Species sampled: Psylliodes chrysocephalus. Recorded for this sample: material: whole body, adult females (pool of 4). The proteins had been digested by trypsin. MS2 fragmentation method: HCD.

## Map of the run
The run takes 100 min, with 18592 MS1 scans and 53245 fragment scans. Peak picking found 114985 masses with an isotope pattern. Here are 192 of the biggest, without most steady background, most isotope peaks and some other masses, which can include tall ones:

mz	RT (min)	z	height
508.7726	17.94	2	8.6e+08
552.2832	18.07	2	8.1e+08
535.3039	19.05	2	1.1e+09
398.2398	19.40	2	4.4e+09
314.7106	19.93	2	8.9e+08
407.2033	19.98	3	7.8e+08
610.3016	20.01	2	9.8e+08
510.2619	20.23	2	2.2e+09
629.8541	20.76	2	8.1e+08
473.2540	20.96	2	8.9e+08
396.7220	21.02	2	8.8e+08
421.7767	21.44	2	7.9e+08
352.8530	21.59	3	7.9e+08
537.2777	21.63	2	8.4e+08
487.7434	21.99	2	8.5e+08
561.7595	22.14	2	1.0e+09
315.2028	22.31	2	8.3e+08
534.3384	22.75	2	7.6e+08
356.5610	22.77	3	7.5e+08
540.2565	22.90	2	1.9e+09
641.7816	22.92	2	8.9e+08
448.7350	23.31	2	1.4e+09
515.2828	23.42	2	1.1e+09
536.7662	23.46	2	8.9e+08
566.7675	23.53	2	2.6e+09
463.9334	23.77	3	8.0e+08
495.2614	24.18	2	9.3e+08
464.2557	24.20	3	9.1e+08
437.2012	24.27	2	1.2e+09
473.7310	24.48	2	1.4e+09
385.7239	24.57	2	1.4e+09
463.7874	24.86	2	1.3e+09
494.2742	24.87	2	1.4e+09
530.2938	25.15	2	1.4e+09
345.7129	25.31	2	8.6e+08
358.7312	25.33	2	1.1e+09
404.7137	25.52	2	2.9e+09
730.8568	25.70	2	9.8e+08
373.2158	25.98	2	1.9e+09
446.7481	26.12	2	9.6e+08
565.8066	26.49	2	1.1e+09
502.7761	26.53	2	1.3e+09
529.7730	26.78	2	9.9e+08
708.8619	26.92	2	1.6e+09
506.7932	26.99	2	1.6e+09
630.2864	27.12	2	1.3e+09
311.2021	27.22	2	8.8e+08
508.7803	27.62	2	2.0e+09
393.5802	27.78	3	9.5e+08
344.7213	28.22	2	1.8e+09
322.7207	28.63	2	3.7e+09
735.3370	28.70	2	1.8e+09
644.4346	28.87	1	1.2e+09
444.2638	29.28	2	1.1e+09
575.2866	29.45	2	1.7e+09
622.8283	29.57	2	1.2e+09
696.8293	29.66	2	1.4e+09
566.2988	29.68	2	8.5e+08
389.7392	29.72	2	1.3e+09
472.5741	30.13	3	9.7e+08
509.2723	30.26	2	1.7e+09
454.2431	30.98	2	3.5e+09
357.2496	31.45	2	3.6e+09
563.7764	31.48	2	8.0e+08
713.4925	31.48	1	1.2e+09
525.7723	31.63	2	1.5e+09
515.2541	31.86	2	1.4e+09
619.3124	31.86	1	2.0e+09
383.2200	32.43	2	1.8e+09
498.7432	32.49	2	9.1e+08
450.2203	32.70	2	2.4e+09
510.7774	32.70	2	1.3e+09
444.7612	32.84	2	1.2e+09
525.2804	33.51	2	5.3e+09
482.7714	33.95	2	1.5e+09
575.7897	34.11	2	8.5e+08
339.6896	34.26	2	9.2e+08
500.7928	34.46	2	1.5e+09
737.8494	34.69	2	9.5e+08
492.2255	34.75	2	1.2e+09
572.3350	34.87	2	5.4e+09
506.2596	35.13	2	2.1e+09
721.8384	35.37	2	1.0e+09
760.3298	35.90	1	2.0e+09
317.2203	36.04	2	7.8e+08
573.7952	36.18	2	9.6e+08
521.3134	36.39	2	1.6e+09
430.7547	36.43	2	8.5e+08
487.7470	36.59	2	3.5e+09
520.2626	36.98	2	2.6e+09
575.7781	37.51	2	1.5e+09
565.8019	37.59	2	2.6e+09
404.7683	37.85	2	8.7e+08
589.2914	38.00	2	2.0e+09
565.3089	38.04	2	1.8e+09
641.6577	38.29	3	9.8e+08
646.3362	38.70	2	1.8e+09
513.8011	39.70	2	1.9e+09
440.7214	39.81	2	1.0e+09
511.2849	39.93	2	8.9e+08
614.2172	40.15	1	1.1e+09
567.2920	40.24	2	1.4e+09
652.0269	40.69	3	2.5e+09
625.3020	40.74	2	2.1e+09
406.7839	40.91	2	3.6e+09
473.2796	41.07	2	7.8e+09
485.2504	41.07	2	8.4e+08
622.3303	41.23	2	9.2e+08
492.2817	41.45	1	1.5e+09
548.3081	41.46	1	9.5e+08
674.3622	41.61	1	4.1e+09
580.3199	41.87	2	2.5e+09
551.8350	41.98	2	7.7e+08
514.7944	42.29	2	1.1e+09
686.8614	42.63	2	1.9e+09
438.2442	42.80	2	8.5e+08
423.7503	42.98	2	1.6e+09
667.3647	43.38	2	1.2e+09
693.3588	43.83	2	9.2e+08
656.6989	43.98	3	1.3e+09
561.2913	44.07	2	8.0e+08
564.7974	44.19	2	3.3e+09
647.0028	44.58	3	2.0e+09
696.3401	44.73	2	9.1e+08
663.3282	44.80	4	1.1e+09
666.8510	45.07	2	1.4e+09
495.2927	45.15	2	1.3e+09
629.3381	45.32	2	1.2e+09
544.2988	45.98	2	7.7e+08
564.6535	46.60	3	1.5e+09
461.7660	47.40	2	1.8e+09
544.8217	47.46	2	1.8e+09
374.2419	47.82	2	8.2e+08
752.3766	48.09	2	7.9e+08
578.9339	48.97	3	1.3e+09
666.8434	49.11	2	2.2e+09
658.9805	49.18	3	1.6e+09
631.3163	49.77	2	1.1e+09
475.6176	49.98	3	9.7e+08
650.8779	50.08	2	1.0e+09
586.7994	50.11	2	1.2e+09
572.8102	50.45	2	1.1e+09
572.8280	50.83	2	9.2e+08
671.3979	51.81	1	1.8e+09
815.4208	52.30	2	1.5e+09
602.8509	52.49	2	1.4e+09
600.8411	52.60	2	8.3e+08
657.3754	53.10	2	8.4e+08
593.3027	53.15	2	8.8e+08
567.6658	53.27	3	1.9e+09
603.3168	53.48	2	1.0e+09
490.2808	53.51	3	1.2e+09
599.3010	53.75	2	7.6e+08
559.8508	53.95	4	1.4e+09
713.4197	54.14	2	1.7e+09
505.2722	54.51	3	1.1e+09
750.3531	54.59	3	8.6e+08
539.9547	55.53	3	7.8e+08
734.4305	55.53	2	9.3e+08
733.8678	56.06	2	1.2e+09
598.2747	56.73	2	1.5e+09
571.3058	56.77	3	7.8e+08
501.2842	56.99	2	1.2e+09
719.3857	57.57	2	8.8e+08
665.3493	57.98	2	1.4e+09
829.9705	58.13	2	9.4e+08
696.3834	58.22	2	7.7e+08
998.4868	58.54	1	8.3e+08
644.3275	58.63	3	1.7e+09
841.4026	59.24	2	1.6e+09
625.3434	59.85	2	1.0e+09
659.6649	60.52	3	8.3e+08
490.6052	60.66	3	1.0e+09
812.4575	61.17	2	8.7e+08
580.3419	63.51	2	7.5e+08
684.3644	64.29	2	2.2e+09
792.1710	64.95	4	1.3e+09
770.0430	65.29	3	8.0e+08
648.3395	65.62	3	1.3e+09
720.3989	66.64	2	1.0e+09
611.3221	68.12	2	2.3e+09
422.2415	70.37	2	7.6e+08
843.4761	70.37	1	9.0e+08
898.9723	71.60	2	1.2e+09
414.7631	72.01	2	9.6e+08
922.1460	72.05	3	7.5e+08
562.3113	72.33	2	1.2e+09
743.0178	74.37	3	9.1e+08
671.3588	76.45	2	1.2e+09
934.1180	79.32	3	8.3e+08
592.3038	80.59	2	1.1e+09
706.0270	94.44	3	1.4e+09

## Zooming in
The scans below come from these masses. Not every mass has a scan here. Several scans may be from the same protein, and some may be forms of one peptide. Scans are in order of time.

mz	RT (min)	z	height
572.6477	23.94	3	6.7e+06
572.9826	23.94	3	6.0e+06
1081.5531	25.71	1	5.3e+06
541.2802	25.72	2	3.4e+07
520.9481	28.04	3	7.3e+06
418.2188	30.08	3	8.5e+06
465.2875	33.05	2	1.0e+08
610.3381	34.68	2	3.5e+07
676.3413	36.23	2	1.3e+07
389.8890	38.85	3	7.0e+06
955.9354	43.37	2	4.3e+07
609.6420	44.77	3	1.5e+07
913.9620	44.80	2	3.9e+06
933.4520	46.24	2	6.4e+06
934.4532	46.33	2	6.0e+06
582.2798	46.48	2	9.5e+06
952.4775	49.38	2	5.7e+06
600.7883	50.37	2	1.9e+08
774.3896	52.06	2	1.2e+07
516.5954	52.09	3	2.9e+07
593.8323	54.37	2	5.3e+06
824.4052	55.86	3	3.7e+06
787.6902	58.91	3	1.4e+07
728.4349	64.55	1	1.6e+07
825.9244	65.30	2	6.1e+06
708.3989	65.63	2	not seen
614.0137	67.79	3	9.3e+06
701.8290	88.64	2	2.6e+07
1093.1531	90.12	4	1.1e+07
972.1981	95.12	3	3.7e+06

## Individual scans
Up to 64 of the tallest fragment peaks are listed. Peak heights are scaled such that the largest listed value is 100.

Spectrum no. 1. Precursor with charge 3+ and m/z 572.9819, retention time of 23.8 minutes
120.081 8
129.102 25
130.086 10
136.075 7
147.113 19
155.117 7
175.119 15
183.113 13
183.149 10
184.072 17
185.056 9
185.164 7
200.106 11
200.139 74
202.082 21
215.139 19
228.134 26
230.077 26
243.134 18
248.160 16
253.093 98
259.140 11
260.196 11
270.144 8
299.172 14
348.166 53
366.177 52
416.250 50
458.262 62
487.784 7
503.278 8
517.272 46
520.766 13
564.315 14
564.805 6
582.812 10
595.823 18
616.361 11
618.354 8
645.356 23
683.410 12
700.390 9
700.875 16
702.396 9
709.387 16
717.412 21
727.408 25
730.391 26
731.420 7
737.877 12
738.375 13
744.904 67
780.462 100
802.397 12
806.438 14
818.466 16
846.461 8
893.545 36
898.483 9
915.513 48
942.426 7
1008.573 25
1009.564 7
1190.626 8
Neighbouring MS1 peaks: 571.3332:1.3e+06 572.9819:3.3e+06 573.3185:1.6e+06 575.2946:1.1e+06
Fragment ions: y1 175.119, a2 200.139, b2 228.134, b3 299.172, y8²⁺ 487.784, y10²⁺ 595.823, y5 618.354, y11²⁺ 645.356, y12-NH3²⁺ 700.875, y12²⁺ 709.387, y13²⁺ 744.904, y7 846.461, y10 1190.626
Top candidate: NLAQVTDKDLDTVKR at M+1 99%

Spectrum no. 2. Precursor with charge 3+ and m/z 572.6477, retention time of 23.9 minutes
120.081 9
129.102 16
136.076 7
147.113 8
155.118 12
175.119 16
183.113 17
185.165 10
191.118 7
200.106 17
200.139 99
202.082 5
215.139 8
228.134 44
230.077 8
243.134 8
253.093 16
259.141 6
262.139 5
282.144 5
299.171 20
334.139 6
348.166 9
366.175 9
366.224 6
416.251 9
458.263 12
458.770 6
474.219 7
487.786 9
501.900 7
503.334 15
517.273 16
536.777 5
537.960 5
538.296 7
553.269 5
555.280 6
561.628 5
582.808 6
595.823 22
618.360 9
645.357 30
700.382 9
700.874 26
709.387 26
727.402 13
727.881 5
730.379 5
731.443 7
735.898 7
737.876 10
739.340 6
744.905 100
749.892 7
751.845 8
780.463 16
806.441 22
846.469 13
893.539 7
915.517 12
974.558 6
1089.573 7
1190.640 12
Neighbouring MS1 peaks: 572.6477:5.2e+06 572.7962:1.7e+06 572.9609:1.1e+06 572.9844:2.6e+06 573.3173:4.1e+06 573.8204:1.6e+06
Fragment ions: y1 175.119, a2 200.139, b2 228.134, b3-NH3 282.144, b3 299.171, y6²⁺ 366.224, y8²⁺ 487.786, y4 503.334, y10²⁺ 595.823, y5 618.360, y11²⁺ 645.357, y12-H2O²⁺ 700.382, y12-NH3²⁺ 700.874, y12²⁺ 709.387, y6 731.443, y13-H2O²⁺ 735.898, y13²⁺ 744.905, y7 846.469, y8 974.558, y10 1190.640
Top candidate: NLAQVTDKDLDTVKR 99%

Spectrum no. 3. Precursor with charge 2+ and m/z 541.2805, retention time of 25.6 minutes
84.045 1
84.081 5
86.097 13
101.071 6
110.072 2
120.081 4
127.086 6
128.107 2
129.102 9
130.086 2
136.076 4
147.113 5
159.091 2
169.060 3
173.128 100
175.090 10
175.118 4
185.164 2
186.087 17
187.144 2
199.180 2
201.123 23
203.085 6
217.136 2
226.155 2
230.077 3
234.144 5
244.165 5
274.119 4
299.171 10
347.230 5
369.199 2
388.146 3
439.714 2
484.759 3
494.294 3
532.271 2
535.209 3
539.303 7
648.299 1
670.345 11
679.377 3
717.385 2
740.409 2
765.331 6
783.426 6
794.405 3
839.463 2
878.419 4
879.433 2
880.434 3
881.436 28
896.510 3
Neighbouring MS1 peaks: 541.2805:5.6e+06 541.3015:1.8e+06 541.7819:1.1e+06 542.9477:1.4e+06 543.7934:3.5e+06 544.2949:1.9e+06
Fragment ions: K-NH3 immonium 84.081, L/I immonium 86.097, F immonium 120.081, y1-H2O 129.102, y1-NH3 130.086, y1 147.113, a2 173.128, b2 201.123, internal DN 230.077, y2 234.144, y3 347.230, internal SDNA 388.146, y4 494.294, parent-H2O²⁺ 532.271, y6 679.377, y7 794.405, y8 881.436
Top candidate: TVSDNAFLSK 99%
Likely interfering peptide: GQLIMGIGHR, 2+, precursor 541.30. Ions: y1 175.118, b2 186.087, b3 299.171, y3 369.199, y5 539.303, y6 670.345, y7 783.426, y8 896.510

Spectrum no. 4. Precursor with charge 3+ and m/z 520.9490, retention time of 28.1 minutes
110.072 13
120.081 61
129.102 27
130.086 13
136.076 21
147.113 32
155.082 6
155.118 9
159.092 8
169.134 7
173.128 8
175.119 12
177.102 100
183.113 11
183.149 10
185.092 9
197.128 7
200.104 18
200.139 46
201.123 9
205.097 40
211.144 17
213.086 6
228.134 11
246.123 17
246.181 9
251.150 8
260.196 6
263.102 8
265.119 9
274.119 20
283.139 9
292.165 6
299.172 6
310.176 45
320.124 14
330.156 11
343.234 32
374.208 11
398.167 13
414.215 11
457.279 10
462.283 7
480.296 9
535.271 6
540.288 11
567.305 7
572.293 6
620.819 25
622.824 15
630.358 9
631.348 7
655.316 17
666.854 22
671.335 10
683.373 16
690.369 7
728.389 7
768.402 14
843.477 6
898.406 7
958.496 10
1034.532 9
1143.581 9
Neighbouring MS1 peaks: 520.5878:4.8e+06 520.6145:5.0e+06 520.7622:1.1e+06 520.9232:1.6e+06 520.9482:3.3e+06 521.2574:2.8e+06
Fragment ions: y1-H2O 129.102, y1-NH3 130.086, y1 147.113, a2 200.139, b2 228.134, y2 246.181, b3 299.172, y10²⁺ 567.305, y11-NH3²⁺ 622.824, y12²⁺ 666.854, y6 690.369, y9 1034.532
Top candidate: NLAQVTDKDLDTVK at M+1 99%

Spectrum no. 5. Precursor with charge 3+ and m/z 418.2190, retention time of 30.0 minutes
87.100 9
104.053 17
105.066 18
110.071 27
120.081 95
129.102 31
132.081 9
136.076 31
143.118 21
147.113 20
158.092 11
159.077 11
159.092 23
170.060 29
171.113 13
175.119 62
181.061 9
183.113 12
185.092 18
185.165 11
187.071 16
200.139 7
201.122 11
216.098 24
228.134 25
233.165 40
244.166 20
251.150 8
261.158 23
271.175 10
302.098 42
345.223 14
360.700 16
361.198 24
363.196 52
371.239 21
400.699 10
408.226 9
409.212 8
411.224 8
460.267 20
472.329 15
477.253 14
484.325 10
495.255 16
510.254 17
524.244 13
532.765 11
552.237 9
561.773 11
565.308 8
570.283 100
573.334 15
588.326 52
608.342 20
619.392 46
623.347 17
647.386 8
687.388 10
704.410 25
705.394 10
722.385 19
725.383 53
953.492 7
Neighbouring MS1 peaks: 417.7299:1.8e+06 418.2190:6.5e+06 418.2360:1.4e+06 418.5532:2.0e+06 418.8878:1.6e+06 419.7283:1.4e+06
Fragment ions: H immonium 110.071, a2 143.118, y1-NH3 158.092, W immonium 159.092, b2 171.113, y1 175.119, internal GED 302.098, y2 361.198, y5²⁺ 363.196, y6-NH3²⁺ 411.224, y3 460.267, y7²⁺ 477.253, b5-H2O 510.254, y8-H2O²⁺ 532.765, y9-NH3²⁺ 561.773, y9²⁺ 570.283, y4 588.326, y5 725.383, y7 953.492
Top candidate: IGEDIHQVWR 99%

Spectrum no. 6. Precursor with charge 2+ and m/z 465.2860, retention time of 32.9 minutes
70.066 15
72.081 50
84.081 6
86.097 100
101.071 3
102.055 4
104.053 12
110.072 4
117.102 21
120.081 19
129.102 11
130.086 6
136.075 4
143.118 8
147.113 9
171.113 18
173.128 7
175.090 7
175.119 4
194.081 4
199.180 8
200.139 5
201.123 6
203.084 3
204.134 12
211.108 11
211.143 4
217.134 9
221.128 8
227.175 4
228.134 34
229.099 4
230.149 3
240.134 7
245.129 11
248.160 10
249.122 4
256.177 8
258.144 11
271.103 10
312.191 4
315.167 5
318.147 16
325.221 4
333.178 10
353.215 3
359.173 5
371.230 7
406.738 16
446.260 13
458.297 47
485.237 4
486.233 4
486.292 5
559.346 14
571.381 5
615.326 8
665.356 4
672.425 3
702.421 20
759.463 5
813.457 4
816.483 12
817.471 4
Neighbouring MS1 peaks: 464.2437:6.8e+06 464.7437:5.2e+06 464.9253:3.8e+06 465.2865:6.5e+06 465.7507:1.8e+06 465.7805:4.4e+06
Fragment ions: K-NH3 immonium 84.081, L/I immonium 86.097, E immonium 102.055, y1-H2O 129.102, y1-NH3 130.086, a2 143.118, y1 147.113, b2 171.113, y2 204.134, a3 230.149, b3-H2O 240.134, b3 258.144, y3-H2O 315.167, y3 333.178, b4-H2O 353.215, b4 371.230, y4 446.260, y5 559.346, y6 672.425, y7 759.463, y8 816.483
Top candidate: LGSLIIEGK 99%

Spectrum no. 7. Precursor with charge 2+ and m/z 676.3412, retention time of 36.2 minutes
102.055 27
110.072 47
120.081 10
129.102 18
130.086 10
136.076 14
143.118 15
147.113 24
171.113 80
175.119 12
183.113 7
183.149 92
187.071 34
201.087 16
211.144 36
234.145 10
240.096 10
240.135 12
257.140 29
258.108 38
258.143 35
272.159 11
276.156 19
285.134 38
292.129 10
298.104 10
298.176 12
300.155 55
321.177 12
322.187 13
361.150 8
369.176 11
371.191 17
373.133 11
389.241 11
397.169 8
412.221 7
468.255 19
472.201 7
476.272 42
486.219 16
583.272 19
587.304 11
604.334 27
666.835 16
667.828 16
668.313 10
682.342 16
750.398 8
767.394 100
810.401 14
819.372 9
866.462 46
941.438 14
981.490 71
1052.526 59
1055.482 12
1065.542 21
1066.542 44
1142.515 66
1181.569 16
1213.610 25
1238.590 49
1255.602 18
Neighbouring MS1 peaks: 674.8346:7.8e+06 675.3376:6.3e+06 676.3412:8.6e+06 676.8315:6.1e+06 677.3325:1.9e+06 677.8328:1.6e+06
Fragment ions: E immonium 102.055, y1-H2O 129.102, y1-NH3 130.086, Y immonium 136.076, a2 143.118, y1 147.113, b2 171.113, internal GE 187.071, internal EA 201.087, internal GEA-H2O 240.096, internal GEA 258.108, y2-H2O 258.143, a3 272.159, y2 276.156, internal YQ 292.129, b3 300.155, b4 371.191, internal GEAD 373.133, y3 389.241, y4 476.272, b5 486.219, y5-NH3 587.304, y5 604.334, parent-NH3²⁺ 667.828, y6 767.394, y7 866.462, y8 981.490, y9 1052.526, y10 1181.569, y11 1238.590
Top candidate: LGEADVYQSIEK 99%

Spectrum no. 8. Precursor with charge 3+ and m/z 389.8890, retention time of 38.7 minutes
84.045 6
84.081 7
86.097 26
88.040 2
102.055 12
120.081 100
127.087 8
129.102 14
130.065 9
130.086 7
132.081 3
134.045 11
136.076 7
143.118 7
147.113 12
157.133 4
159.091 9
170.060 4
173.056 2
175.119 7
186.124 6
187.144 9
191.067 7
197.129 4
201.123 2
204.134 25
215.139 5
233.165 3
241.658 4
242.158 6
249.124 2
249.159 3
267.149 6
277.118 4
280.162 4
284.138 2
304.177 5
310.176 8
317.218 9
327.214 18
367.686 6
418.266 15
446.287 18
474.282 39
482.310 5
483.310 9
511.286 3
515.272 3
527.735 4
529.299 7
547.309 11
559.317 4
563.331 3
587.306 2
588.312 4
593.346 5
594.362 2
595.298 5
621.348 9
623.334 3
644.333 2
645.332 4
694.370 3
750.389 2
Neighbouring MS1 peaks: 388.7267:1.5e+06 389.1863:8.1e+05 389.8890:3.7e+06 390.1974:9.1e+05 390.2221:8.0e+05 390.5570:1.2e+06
Fragment ions: E-H2O immonium 84.045, K-NH3 immonium 84.081, L/I immonium 86.097, E immonium 102.055, F immonium 120.081, b2-NH3²⁺ 127.087, y1-H2O 129.102, y1-NH3 130.086, y1 147.113, y2-H2O 186.124, internal TL-CO 187.144, internal TL-H2O 197.129, y4-NH3²⁺ 201.123, y2 204.134, internal TL 215.139, internal FE-CO 249.124, internal FE 277.118, y3 317.218, b3 327.214, y4 418.266, a4 446.287, b4 474.282, y5-H2O 529.299, y5 547.309, b5 621.348, y6 694.370, b6 750.389
Top candidate: RLGFFETLGK 99%

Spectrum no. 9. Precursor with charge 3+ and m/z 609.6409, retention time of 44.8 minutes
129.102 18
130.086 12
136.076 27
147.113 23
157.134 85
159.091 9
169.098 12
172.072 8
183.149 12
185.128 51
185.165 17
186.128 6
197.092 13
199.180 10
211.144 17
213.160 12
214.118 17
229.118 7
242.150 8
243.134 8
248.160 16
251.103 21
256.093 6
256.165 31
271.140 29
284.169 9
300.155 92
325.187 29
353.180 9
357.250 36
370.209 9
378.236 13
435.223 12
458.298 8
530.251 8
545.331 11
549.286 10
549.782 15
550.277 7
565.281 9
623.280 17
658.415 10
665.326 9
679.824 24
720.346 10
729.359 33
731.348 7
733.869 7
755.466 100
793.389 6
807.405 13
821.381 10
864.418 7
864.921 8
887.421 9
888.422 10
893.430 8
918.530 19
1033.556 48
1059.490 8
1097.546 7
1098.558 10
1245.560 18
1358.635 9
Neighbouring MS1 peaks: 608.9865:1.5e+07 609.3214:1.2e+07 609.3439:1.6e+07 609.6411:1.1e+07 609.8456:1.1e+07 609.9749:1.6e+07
Fragment ions: y1-H2O 129.102, y1-NH3 130.086, y1 147.113, W immonium 159.091, b2-NH3 197.092, b2 214.118, y2 248.160, internal GVV 256.165, b3 271.140, b4-NH3 353.180, b4 370.209, y8²⁺ 530.251, y4 565.281, y10²⁺ 623.280, y11²⁺ 679.824, y12-H2O²⁺ 720.346, y12²⁺ 729.359, y6 793.389, y14²⁺ 807.405, y15²⁺ 864.418, y15²⁺ M+1 864.921, y8 1059.490, y10 1245.560, y11 1358.635
Top candidate: VNGVVIGEHEVEWMTK 99%
Likely interfering peptide: ALDYPLSTPIK, 2+, precursor 609.34. Ions: b2 185.128, b3 300.155, y3 357.250, y4 458.298, y5 545.331, y6 658.415, y7 755.466, y8 918.530, y9 1033.556

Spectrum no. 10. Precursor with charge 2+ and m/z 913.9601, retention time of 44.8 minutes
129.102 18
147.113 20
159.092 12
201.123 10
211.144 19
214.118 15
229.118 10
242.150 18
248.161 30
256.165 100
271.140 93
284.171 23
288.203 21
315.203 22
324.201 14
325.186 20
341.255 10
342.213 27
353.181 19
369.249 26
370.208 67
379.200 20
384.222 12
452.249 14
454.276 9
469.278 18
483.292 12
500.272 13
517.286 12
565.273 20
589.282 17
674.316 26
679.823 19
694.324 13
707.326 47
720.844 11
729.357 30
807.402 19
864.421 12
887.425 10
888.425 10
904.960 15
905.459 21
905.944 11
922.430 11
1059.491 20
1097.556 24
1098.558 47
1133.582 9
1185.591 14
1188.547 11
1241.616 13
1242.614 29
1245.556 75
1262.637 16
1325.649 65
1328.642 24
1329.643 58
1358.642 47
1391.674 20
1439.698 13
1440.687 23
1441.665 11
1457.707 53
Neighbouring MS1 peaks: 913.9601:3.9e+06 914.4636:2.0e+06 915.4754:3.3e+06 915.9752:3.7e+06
Same neutral mass as scan 9, in a different charge state and at about the same time. Recurring here: that scan's y2, y8, y10, y11, y11²⁺, y12²⁺, y14²⁺ and y15²⁺.
Fragment ions: y1-H2O 129.102, y1 147.113, W immonium 159.092, internal EV-CO 201.123, b2 214.118, internal EV 229.118, y2 248.161, b3 271.140, a4 342.213, b4-NH3 353.181, b4 370.208, y3 379.200, b5-NH3 452.249, b5 469.278, y11²⁺ 679.823, y5 694.324, y12-NH3²⁺ 720.844, y12²⁺ 729.357, y14²⁺ 807.402, y15²⁺ 864.421, parent-H2O²⁺ 904.960, parent-H2O²⁺ M+1 905.459, y7 922.430, y8 1059.491, y10 1245.556, b12 1262.637, y11 1358.642, y12-H2O 1439.698, y12-NH3 1440.687, y12 1457.707
Top candidate: VNGVVIGEHEVEWMTK 99%
Likely interfering peptide: AAILQSGSPLSC[Carbamidomethyl]WAVHK, 2+, precursor 912.98. Ions: b3 256.165, y2 284.171, b4 369.249, y4 454.276, y9 1097.556, b12 1185.591, y11 1241.616, y12 1328.642

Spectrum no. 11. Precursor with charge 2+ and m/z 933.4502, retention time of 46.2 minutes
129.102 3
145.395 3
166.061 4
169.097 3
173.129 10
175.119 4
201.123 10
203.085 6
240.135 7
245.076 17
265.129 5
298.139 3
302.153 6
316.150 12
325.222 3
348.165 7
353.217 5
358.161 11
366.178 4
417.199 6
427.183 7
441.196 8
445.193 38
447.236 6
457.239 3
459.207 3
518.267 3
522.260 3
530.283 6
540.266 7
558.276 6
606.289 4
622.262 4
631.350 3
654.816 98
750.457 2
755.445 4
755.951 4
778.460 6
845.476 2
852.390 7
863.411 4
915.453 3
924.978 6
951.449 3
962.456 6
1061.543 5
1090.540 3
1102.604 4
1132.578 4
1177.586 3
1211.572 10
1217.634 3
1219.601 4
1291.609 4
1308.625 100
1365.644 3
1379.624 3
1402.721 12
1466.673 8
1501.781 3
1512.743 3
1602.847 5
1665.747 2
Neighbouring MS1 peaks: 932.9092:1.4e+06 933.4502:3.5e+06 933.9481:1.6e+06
Fragment ions: a2 173.129, y1 175.119, b2 201.123, internal DE 245.076, b3-H2O 298.139, b3 316.150, internal DEI 358.161, a4 417.199, b4-H2O 427.183, b4 445.193, a5 530.283, b5-H2O 540.266, b5 558.276, y10²⁺ 606.289, y11²⁺ 654.816, y7 852.390, b8 915.453, y8 951.449, y10 1211.572, y11-NH3 1291.609, y11 1308.625
Top candidate: TVDEIPPYVTQSTMER 99%

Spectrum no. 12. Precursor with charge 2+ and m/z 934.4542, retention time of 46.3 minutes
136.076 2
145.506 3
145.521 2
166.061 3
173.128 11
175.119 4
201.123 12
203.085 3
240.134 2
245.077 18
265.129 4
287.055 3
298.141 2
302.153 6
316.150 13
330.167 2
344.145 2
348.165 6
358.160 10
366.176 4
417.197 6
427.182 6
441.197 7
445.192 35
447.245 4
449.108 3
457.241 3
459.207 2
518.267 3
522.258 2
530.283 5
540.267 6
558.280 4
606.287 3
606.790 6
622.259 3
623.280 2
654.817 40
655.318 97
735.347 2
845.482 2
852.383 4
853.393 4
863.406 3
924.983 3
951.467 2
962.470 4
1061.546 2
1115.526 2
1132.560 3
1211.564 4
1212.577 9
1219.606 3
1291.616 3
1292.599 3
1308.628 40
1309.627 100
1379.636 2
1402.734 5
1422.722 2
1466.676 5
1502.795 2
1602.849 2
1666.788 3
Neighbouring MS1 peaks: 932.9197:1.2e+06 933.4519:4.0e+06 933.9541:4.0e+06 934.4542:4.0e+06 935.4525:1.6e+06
Fragment ions: Y immonium 136.076, a2 173.128, y1 175.119, b2 201.123, internal DE 245.077, b3-H2O 298.141, b3 316.150, internal VDE 344.145, internal DEI 358.160, y3-H2O 417.197, b4-H2O 427.182, b4 445.192, internal PPYV 457.241, a5 530.283, b5-H2O 540.267, b5 558.280, y10²⁺ 606.287, y10²⁺ M+1 606.790, y5 623.280, y11²⁺ 654.817, b6 655.318, y7 852.383, y7 M+1 853.393, y8 951.467, y10 1211.564, y10 M+1 1212.577, y11-NH3 1291.616, y11 1308.628, y11 M+1 1309.627
Top candidate: TVDEIPPYVTQSTMER at M+2 99%

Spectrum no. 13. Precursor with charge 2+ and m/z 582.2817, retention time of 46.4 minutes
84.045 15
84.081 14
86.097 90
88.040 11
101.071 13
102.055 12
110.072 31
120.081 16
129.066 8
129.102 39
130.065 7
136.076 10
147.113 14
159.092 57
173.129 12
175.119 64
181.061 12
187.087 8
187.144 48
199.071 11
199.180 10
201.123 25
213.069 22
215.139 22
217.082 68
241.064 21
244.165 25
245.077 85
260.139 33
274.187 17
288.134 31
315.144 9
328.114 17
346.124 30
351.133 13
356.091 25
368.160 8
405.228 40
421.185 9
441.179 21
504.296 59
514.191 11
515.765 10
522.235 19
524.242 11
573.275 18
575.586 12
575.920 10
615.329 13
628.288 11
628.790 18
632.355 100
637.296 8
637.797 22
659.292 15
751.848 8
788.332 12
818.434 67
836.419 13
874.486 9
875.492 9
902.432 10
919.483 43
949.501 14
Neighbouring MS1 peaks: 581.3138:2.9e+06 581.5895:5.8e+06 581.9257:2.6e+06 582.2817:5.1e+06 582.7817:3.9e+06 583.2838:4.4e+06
Fragment ions: E-H2O immonium 84.045, a1 88.040, Q immonium 101.071, E immonium 102.055, W immonium 159.092, y1 175.119, a2 217.082, b2 245.077, internal TW-CO 260.139, y2 274.187, internal TW 288.134, internal WQ 315.144, b3-H2O 328.114, b3 346.124, y3 405.228, y4 504.296, b4-H2O 514.191, y8-H2O²⁺ 515.765, parent-H2O²⁺ 573.275, y5-NH3 615.329, y5 632.355, y6 818.434, y7 919.483
Top candidate: DETWQVMVR 99%

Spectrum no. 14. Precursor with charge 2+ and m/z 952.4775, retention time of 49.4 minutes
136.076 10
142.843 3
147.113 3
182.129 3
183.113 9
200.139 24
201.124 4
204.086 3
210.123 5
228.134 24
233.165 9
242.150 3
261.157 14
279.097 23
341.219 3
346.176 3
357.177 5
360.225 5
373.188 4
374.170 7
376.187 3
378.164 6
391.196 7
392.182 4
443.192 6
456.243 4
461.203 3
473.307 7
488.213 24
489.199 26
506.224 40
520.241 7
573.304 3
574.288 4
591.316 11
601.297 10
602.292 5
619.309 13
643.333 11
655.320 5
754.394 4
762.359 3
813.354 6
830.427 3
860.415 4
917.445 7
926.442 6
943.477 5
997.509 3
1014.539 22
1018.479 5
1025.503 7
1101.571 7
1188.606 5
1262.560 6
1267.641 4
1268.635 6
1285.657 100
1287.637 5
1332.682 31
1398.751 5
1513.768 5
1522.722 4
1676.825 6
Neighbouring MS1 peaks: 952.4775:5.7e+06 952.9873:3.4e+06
Fragment ions: Y immonium 136.076, y1 147.113, a2 200.139, b2-H2O 210.123, b2 228.134, y2 261.157, internal YD 279.097, y3 360.225, b3-H2O 373.188, b3-NH3 374.170, internal VYD 378.164, b3 391.196, internal YDI 392.182, y4 473.307, b4-H2O 488.213, b4-NH3 489.199, b4 506.224, a5 591.316, b5-H2O 601.297, b5 619.309, y12²⁺ 643.333, internal PGNC[Carbamidomethyl]IL 655.320, parent-H2O²⁺ 943.477, y9-NH3 997.509, y9 1014.539, y10 1101.571, y11 1188.606, y12-H2O 1267.641, y12-NH3 1268.635, y12 1285.657, y13 1398.751, y14 1513.768, y15 1676.825
Top candidate: QVYDIPSSPGNC[Carbamidomethyl]ILVNK 90%

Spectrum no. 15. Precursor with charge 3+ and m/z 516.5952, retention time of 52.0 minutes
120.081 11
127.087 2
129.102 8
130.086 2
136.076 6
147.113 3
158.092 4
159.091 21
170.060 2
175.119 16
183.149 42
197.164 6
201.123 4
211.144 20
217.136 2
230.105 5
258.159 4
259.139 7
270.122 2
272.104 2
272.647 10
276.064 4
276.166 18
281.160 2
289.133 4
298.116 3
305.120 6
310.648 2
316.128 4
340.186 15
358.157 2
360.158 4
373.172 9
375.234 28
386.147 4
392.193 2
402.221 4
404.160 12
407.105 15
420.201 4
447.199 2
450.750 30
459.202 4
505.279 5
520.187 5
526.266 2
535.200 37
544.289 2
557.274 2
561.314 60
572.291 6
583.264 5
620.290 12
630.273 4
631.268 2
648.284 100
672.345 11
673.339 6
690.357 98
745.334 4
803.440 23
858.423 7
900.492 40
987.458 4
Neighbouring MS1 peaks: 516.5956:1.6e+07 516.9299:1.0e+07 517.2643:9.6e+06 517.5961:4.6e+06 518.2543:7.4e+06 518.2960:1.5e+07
Fragment ions: y1-NH3 158.092, W immonium 159.091, y1 175.119, internal IP-CO 183.149, internal VT 201.123, internal IP 211.144, y2-NH3 259.139, b2-NH3 272.104, y4-NH3²⁺ 272.647, internal C[Carbamidomethyl]D 276.064, y2 276.166, y4²⁺ 281.160, b2 289.133, b5-NH3²⁺ 316.128, internal PIE 340.186, internal DMI 360.158, b6²⁺ 373.172, y3 375.234, b3-H2O 386.147, y6²⁺ 402.221, b3 404.160, internal C[Carbamidomethyl]DM 407.105, y7²⁺ 450.750, internal C[Carbamidomethyl]DMI 520.187, internal PIEW 526.266, b4 535.200, y4-NH3 544.289, y4 561.314, a5 620.290, b5-H2O 630.273, b5 648.284, y5-H2O 672.345, y5 690.357, b6 745.334, y6 803.440, b7 858.423, y7 900.492, b8 987.458
Top candidate: KC[Carbamidomethyl]DMIPIEWVTR 99%

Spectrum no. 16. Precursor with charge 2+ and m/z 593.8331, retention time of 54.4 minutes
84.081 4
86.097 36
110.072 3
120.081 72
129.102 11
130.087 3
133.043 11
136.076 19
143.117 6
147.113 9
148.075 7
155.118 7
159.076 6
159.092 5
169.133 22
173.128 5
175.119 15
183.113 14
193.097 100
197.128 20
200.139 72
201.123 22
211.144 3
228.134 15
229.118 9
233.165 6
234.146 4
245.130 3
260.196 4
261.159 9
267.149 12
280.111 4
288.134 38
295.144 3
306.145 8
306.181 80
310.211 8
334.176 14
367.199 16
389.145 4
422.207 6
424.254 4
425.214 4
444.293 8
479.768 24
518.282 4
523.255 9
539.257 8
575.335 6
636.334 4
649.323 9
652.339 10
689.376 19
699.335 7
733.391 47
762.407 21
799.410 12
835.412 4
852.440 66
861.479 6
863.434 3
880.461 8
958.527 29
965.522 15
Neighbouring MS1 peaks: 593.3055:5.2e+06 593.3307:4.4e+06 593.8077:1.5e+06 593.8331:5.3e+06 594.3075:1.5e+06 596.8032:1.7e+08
Fragment ions: K-NH3 immonium 84.081, L/I immonium 86.097, y1-H2O 129.102, y1-NH3 130.087, y1 147.113, a2 200.139, b2 228.134, y2 260.196, internal LPV 310.211, b4 424.254, y8²⁺ 479.768, y4 518.282, y5 649.323, internal PVIMEE 699.335, y6 762.407, y7 861.479, y8 958.527
Top candidate: NLPVIMEELK at M+1 99%

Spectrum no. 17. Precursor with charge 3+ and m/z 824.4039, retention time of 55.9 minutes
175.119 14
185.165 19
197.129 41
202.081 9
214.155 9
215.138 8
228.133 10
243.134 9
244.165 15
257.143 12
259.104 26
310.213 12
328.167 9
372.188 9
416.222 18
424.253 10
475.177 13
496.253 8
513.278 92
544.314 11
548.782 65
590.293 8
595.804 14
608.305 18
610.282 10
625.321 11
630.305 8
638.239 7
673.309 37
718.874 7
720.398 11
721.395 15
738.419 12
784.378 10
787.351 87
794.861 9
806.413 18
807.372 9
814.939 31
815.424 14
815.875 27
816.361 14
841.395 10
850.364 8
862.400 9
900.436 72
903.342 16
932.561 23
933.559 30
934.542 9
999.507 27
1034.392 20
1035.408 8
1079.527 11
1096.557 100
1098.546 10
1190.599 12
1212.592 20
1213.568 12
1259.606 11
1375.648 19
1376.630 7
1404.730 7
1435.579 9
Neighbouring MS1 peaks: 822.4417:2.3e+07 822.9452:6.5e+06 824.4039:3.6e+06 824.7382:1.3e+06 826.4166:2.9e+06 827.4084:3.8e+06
Fragment ions: y1 175.119, internal PV 197.129, b2 202.081, internal IN 228.133, y5²⁺ 257.143, b3 259.104, internal PVI 310.213, b4 372.188, y4 416.222, internal PVIN 424.253, y5-NH3 496.253, y5 513.278, y10²⁺ 548.782, b7-NH3 608.305, b7 625.321, y11²⁺ 630.305, y6 673.309, b8-H2O 720.398, b8-NH3 721.395, b8 738.419, y7 787.351, y8 900.436, y9 999.507, y10 1096.557, y21-NH3²⁺ 1098.546, b13 1212.592, y11 1259.606, b14 1375.648
Top candidate: SNGLGPVISGNTDYPVINC[Carbamidomethyl]PPGSR 99%

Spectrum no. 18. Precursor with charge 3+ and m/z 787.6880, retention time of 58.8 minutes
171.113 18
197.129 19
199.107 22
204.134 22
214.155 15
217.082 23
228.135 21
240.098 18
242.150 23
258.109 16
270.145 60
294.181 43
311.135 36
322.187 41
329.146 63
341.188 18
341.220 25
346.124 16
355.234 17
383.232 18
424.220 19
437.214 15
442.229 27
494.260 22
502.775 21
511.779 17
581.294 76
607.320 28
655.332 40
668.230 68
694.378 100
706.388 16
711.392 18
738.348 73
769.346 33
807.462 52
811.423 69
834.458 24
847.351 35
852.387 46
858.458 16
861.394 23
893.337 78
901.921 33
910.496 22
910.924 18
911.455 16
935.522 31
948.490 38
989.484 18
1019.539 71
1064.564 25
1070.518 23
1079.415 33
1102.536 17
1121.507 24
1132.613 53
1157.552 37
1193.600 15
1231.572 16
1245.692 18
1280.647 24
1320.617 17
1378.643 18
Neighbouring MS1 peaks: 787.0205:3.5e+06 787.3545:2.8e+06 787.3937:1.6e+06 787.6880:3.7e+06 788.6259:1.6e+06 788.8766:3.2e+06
Fragment ions: y2 294.181, internal SEE 346.124, internal QII 355.234, y4 494.260, y5 581.294, b6 668.230, y6 694.378, y7 807.462, b8 893.337, y8 935.522, y9 1064.564, b9 1079.415, y10 1193.600, y11 1280.647
Top candidate: DDANHDPQWSEEQIISAEFK at M+2 99%

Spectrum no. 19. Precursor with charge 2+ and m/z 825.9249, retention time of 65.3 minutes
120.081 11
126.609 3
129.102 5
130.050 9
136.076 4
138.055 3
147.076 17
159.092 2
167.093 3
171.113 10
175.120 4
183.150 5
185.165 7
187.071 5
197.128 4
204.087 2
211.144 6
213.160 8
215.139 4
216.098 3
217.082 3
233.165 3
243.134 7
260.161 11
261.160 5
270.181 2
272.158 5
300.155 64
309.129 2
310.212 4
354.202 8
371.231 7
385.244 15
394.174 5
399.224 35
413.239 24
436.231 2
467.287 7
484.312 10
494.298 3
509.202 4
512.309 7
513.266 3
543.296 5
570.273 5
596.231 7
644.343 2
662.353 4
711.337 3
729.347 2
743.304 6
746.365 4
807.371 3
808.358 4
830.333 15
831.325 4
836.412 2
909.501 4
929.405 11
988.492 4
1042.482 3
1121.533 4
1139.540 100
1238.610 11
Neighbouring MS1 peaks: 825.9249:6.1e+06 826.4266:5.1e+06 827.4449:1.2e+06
Fragment ions: F immonium 120.081, y1-H2O 129.102, b2 171.113, internal PI-CO 183.150, internal IV-CO 185.165, internal GE 187.071, internal VP 197.128, internal PI 211.144, internal IV 213.160, internal EI-CO 215.139, internal EI 243.134, a3 272.158, b3 300.155, internal IVP 310.212, a4 385.244, y3 394.174, internal GEIV 399.224, b4 413.239, a5 484.312, b5-H2O 494.298, y4 509.202, b5 512.309, y10²⁺ 570.273, y5 596.231, y6 743.304, y7 830.333, y8 929.405, y9 1042.482, y10-H2O 1121.533, y10 1139.540, y11 1238.610
Top candidate: IGEIVPIVSFSDC[Carbamidomethyl]SK 99%

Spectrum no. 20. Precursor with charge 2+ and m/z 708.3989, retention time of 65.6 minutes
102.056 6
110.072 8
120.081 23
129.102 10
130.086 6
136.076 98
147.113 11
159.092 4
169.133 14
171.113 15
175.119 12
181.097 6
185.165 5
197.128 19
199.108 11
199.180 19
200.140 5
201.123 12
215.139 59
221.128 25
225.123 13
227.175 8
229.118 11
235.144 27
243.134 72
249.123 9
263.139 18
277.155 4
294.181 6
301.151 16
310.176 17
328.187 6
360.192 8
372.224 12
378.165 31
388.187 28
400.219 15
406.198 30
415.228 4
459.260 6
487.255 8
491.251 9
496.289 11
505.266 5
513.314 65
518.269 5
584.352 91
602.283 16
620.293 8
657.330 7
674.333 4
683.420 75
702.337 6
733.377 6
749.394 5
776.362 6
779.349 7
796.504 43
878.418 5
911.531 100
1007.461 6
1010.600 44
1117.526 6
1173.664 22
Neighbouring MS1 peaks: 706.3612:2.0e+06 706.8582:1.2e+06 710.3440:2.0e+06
Fragment ions: a1 102.056, Y immonium 136.076, internal VA 171.113, y1 175.119, internal DL-CO 201.123, a2 215.139, b2-H2O 225.123, internal DL 229.118, internal YV-CO 235.144, b2 243.134, internal YV 263.139, internal LY 277.155, internal VDL 328.187, internal YVD 378.165, b3-H2O 388.187, b3 406.198, b4-H2O 487.255, internal LYVD 491.251, y4-NH3 496.289, b4 505.266, y4 513.314, y5 584.352, b5-H2O 602.283, b5 620.293, y6 683.420, b6 733.377, y7 796.504, y8 911.531, y9 1010.600, y10 1173.664
Top candidate: ELYVDLVAPQLR 99%

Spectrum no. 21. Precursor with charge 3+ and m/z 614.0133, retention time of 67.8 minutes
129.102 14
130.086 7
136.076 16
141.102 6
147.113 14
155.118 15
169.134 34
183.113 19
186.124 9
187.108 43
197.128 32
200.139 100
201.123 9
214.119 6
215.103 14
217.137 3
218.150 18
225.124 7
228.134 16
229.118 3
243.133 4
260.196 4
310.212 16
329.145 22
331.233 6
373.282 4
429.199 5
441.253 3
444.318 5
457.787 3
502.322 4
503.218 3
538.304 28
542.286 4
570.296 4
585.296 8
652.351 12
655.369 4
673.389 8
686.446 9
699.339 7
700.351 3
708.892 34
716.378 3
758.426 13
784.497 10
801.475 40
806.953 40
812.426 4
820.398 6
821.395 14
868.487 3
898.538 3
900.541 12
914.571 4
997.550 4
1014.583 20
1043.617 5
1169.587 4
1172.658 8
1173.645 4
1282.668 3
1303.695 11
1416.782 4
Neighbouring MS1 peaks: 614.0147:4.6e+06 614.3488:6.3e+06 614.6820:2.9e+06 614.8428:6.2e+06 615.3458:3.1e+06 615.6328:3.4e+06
Fragment ions: y1-H2O 129.102, y1-NH3 130.086, y1 147.113, internal PV-CO 169.134, internal PV 197.128, a2 200.139, y2-NH3 201.123, y2 218.150, internal EL-H2O 225.124, b2 228.134, internal DI 229.118, internal EL 243.133, internal LPV 310.212, y3 331.233, internal PVIM 441.253, y4 444.318, y8²⁺ 457.787, internal IMEE 503.218, y14³⁺ 538.304, internal PVIME 570.296, y11²⁺ 652.351, y6 673.389, internal PVIMEE 699.339, y12²⁺ 708.892, y13²⁺ 758.426, y14²⁺ 806.953, y8 914.571, y9 1043.617, y10 1172.658, y11 1303.695, y12 1416.782
Top candidate: NLPVIMEELKNDIIAK 99%
Likely interfering peptide: DVNVDALEILK, 2+, precursor 614.84. Ions: b2 215.103, y2 260.196, b3 329.145, y3 373.282, y4 502.322, y6 686.446, y7 801.475, y8 900.541, y9 1014.583

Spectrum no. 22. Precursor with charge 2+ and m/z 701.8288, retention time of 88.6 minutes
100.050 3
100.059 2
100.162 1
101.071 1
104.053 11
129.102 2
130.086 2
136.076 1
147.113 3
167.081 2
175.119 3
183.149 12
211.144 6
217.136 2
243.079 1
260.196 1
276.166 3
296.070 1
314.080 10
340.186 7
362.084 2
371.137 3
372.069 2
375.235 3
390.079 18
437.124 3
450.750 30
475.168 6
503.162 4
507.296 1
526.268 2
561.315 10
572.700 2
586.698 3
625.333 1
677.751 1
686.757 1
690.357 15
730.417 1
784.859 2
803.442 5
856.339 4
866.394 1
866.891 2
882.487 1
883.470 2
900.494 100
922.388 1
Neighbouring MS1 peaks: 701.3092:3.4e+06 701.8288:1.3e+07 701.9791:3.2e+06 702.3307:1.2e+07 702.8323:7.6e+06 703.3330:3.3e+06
Relative to scan 15, this peptide measures about 145.12 Da lighter. The peaks in common include scan 15's y1, y2, y3, y4, y5, y6, y7 and y7²⁺. Moved by the same mass: scan 15's b4 to 390.079 (b3 here), b5 to 503.162 (b4 here).
Fragment ions: M immonium 104.053, y1 175.119, internal IP-CO 183.149, internal IP 211.144, y2 276.166, internal PIE 340.186, a3 362.084, b3-H2O 372.069, y3 375.235, b3 390.079, y7²⁺ 450.750, a4 475.168, b4 503.162, y8²⁺ 507.296, internal PIEW 526.268, y4 561.315, internal PIEWV 625.333, y5 690.357, y6 803.442, y7-H2O 882.487, y7-NH3 883.470, y7 900.494
Top candidate: C[Pyro-carbamidomethyl]DMIPIEWVTR 70%

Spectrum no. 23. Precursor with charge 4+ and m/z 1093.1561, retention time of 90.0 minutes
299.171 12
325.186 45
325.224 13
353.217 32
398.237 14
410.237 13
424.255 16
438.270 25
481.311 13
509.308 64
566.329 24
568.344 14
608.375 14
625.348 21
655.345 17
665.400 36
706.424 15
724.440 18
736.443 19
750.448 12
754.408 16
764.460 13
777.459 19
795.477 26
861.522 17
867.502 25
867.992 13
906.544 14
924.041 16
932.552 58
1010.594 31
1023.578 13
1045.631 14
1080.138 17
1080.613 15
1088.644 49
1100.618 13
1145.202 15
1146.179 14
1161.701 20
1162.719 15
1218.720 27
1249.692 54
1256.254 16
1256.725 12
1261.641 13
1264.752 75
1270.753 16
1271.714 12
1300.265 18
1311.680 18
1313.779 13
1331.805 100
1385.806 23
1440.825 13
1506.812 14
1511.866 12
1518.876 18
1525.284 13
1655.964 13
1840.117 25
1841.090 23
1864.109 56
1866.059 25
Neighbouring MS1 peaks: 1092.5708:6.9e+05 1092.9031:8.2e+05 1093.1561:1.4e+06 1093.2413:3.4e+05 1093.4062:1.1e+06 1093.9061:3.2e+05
Fragment ions: no ion series assigned
Top candidate: unknown

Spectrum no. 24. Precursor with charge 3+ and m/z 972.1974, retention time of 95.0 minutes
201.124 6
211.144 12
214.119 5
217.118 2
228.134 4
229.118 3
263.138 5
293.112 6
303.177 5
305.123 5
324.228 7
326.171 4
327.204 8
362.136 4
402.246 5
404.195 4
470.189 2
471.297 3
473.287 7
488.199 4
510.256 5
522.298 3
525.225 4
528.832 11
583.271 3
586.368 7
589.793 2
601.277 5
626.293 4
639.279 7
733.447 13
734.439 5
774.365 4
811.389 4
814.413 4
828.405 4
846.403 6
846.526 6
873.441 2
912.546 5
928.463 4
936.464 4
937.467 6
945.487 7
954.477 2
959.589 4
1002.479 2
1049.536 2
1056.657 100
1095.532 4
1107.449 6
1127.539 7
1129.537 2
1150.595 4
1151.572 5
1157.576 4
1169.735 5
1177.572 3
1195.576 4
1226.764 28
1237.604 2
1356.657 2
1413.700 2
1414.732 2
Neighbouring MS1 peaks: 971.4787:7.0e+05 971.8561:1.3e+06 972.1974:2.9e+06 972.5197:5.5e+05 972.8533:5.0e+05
Fragment ions: internal SL 201.124, internal IP 211.144, internal IN 228.134, internal YE 293.112, y3 303.177, internal IPL 324.228, internal NIV 327.204, y4 402.246, internal PLIF 471.297, y5 473.287, b5-H2O 488.199, y10²⁺ 528.832, y6 586.368, b6-H2O 601.277, y7 733.447, b8-H2O 828.405, y8 846.526, b9-NH3 928.463, b9 945.487, y9 959.589, y10 1056.657, y11 1169.735, b11-H2O 1177.572, b11 1195.576, y12 1226.764
Top candidate: TTDSTINIVSYYESLGIPLIFIAVAGR at M+1 90%

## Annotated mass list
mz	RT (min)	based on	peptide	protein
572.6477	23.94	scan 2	NLAQVTDKDLDTVKR	PurE domain-containing protein (A0A9P0GA29)
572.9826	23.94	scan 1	NLAQVTDKDLDTVKR at M+1	PurE domain-containing protein (A0A9P0GA29)
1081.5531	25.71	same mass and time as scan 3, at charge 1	TVSDNAFLSK	PurE domain-containing protein (A0A9P0GA29)
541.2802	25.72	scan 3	TVSDNAFLSK	PurE domain-containing protein (A0A9P0GA29)
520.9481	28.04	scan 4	NLAQVTDKDLDTVK at M+1	PurE domain-containing protein (A0A9P0GA29)
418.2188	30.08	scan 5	IGEDIHQVWR	Uncharacterized protein (A0A9P0G809)
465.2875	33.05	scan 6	LGSLIIEGK	PurE domain-containing protein (A0A9P0GA29)
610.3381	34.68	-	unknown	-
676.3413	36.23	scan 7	LGEADVYQSIEK	NADP-dependent oxidoreductase domain-containing protein (A0A9P0GEQ4)
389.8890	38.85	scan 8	RLGFFETLGK	PurE domain-containing protein (A0A9P0GA29)
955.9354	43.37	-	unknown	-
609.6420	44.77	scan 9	VNGVVIGEHEVEWMTK	PurE domain-containing protein (A0A9P0GA29)
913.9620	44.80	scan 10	VNGVVIGEHEVEWMTK	PurE domain-containing protein (A0A9P0GA29)
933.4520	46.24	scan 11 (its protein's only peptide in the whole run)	TVDEIPPYVTQSTMER	Uncharacterized protein (A0A9P0CIW5) (rests on one peptide)
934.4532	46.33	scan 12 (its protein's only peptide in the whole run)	TVDEIPPYVTQSTMER at M+2	Uncharacterized protein (A0A9P0CIW5) (rests on one peptide)
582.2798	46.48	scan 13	DETWQVMVR	NADP-dependent oxidoreductase domain-containing protein (A0A9P0GEQ4)
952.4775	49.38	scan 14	QVYDIPSSPGNC[Carbamidomethyl]ILVNK	PurE domain-containing protein (A0A9P0GA29)
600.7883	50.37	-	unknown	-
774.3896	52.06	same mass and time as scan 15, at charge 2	KC[Carbamidomethyl]DMIPIEWVTR	PurE domain-containing protein (A0A9P0GA29)
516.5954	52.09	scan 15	KC[Carbamidomethyl]DMIPIEWVTR	PurE domain-containing protein (A0A9P0GA29)
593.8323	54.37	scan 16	NLPVIMEELK at M+1	Uncharacterized protein (A0A9P0G809)
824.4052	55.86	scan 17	SNGLGPVISGNTDYPVINC[Carbamidomethyl]PPGSR	PurE domain-containing protein (A0A9P0GA29)
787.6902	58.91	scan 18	DDANHDPQWSEEQIISAEFK at M+2	PurE domain-containing protein (A0A9P0GA29)
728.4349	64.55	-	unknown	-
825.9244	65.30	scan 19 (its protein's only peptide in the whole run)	IGEIVPIVSFSDC[Carbamidomethyl]SK	nucleoside diphosphate phosphatase (A0A9P0CRR2) (rests on one peptide)
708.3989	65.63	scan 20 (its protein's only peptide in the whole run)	ELYVDLVAPQLR	Plancitoxin-1 (A0A9P0D460) (rests on one peptide)
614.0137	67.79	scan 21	NLPVIMEELKNDIIAK	Uncharacterized protein (A0A9P0G809)
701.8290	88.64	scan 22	C[Pyro-carbamidomethyl]DMIPIEWVTR (uncertain)	PurE domain-containing protein (A0A9P0GA29), if the peptide is right
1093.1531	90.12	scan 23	unknown	-
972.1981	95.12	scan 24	TTDSTINIVSYYESLGIPLIFIAVAGR at M+1	PurE domain-containing protein (A0A9P0GA29)

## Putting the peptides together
- Scans 1, 2, 3, 4, 6, 8, 9, 10, 14, 15, 17, 18 and 24: 11 peptides of PurE domain-containing protein (PSYICH_LOCUS7516, A0A9P0GA29). These scans cover residues 15-23, 26-42, 86-107, 138-173, 238-252, 309-359 and 410-419 of its 426 residues. Scan 22 may belong here too.
- Scans 5, 16 and 21: 3 peptides of Uncharacterized protein (PSYICH_LOCUS1471, A0A9P0G809). These scans cover residues 118-133 and 605-614 of its 727 residues.
- Scans 7 and 13: 2 peptides of NADP-dependent oxidoreductase domain-containing protein (PSYICH_LOCUS8373, A0A9P0GEQ4). These scans cover residues 118-129 and 166-174 of its 324 residues.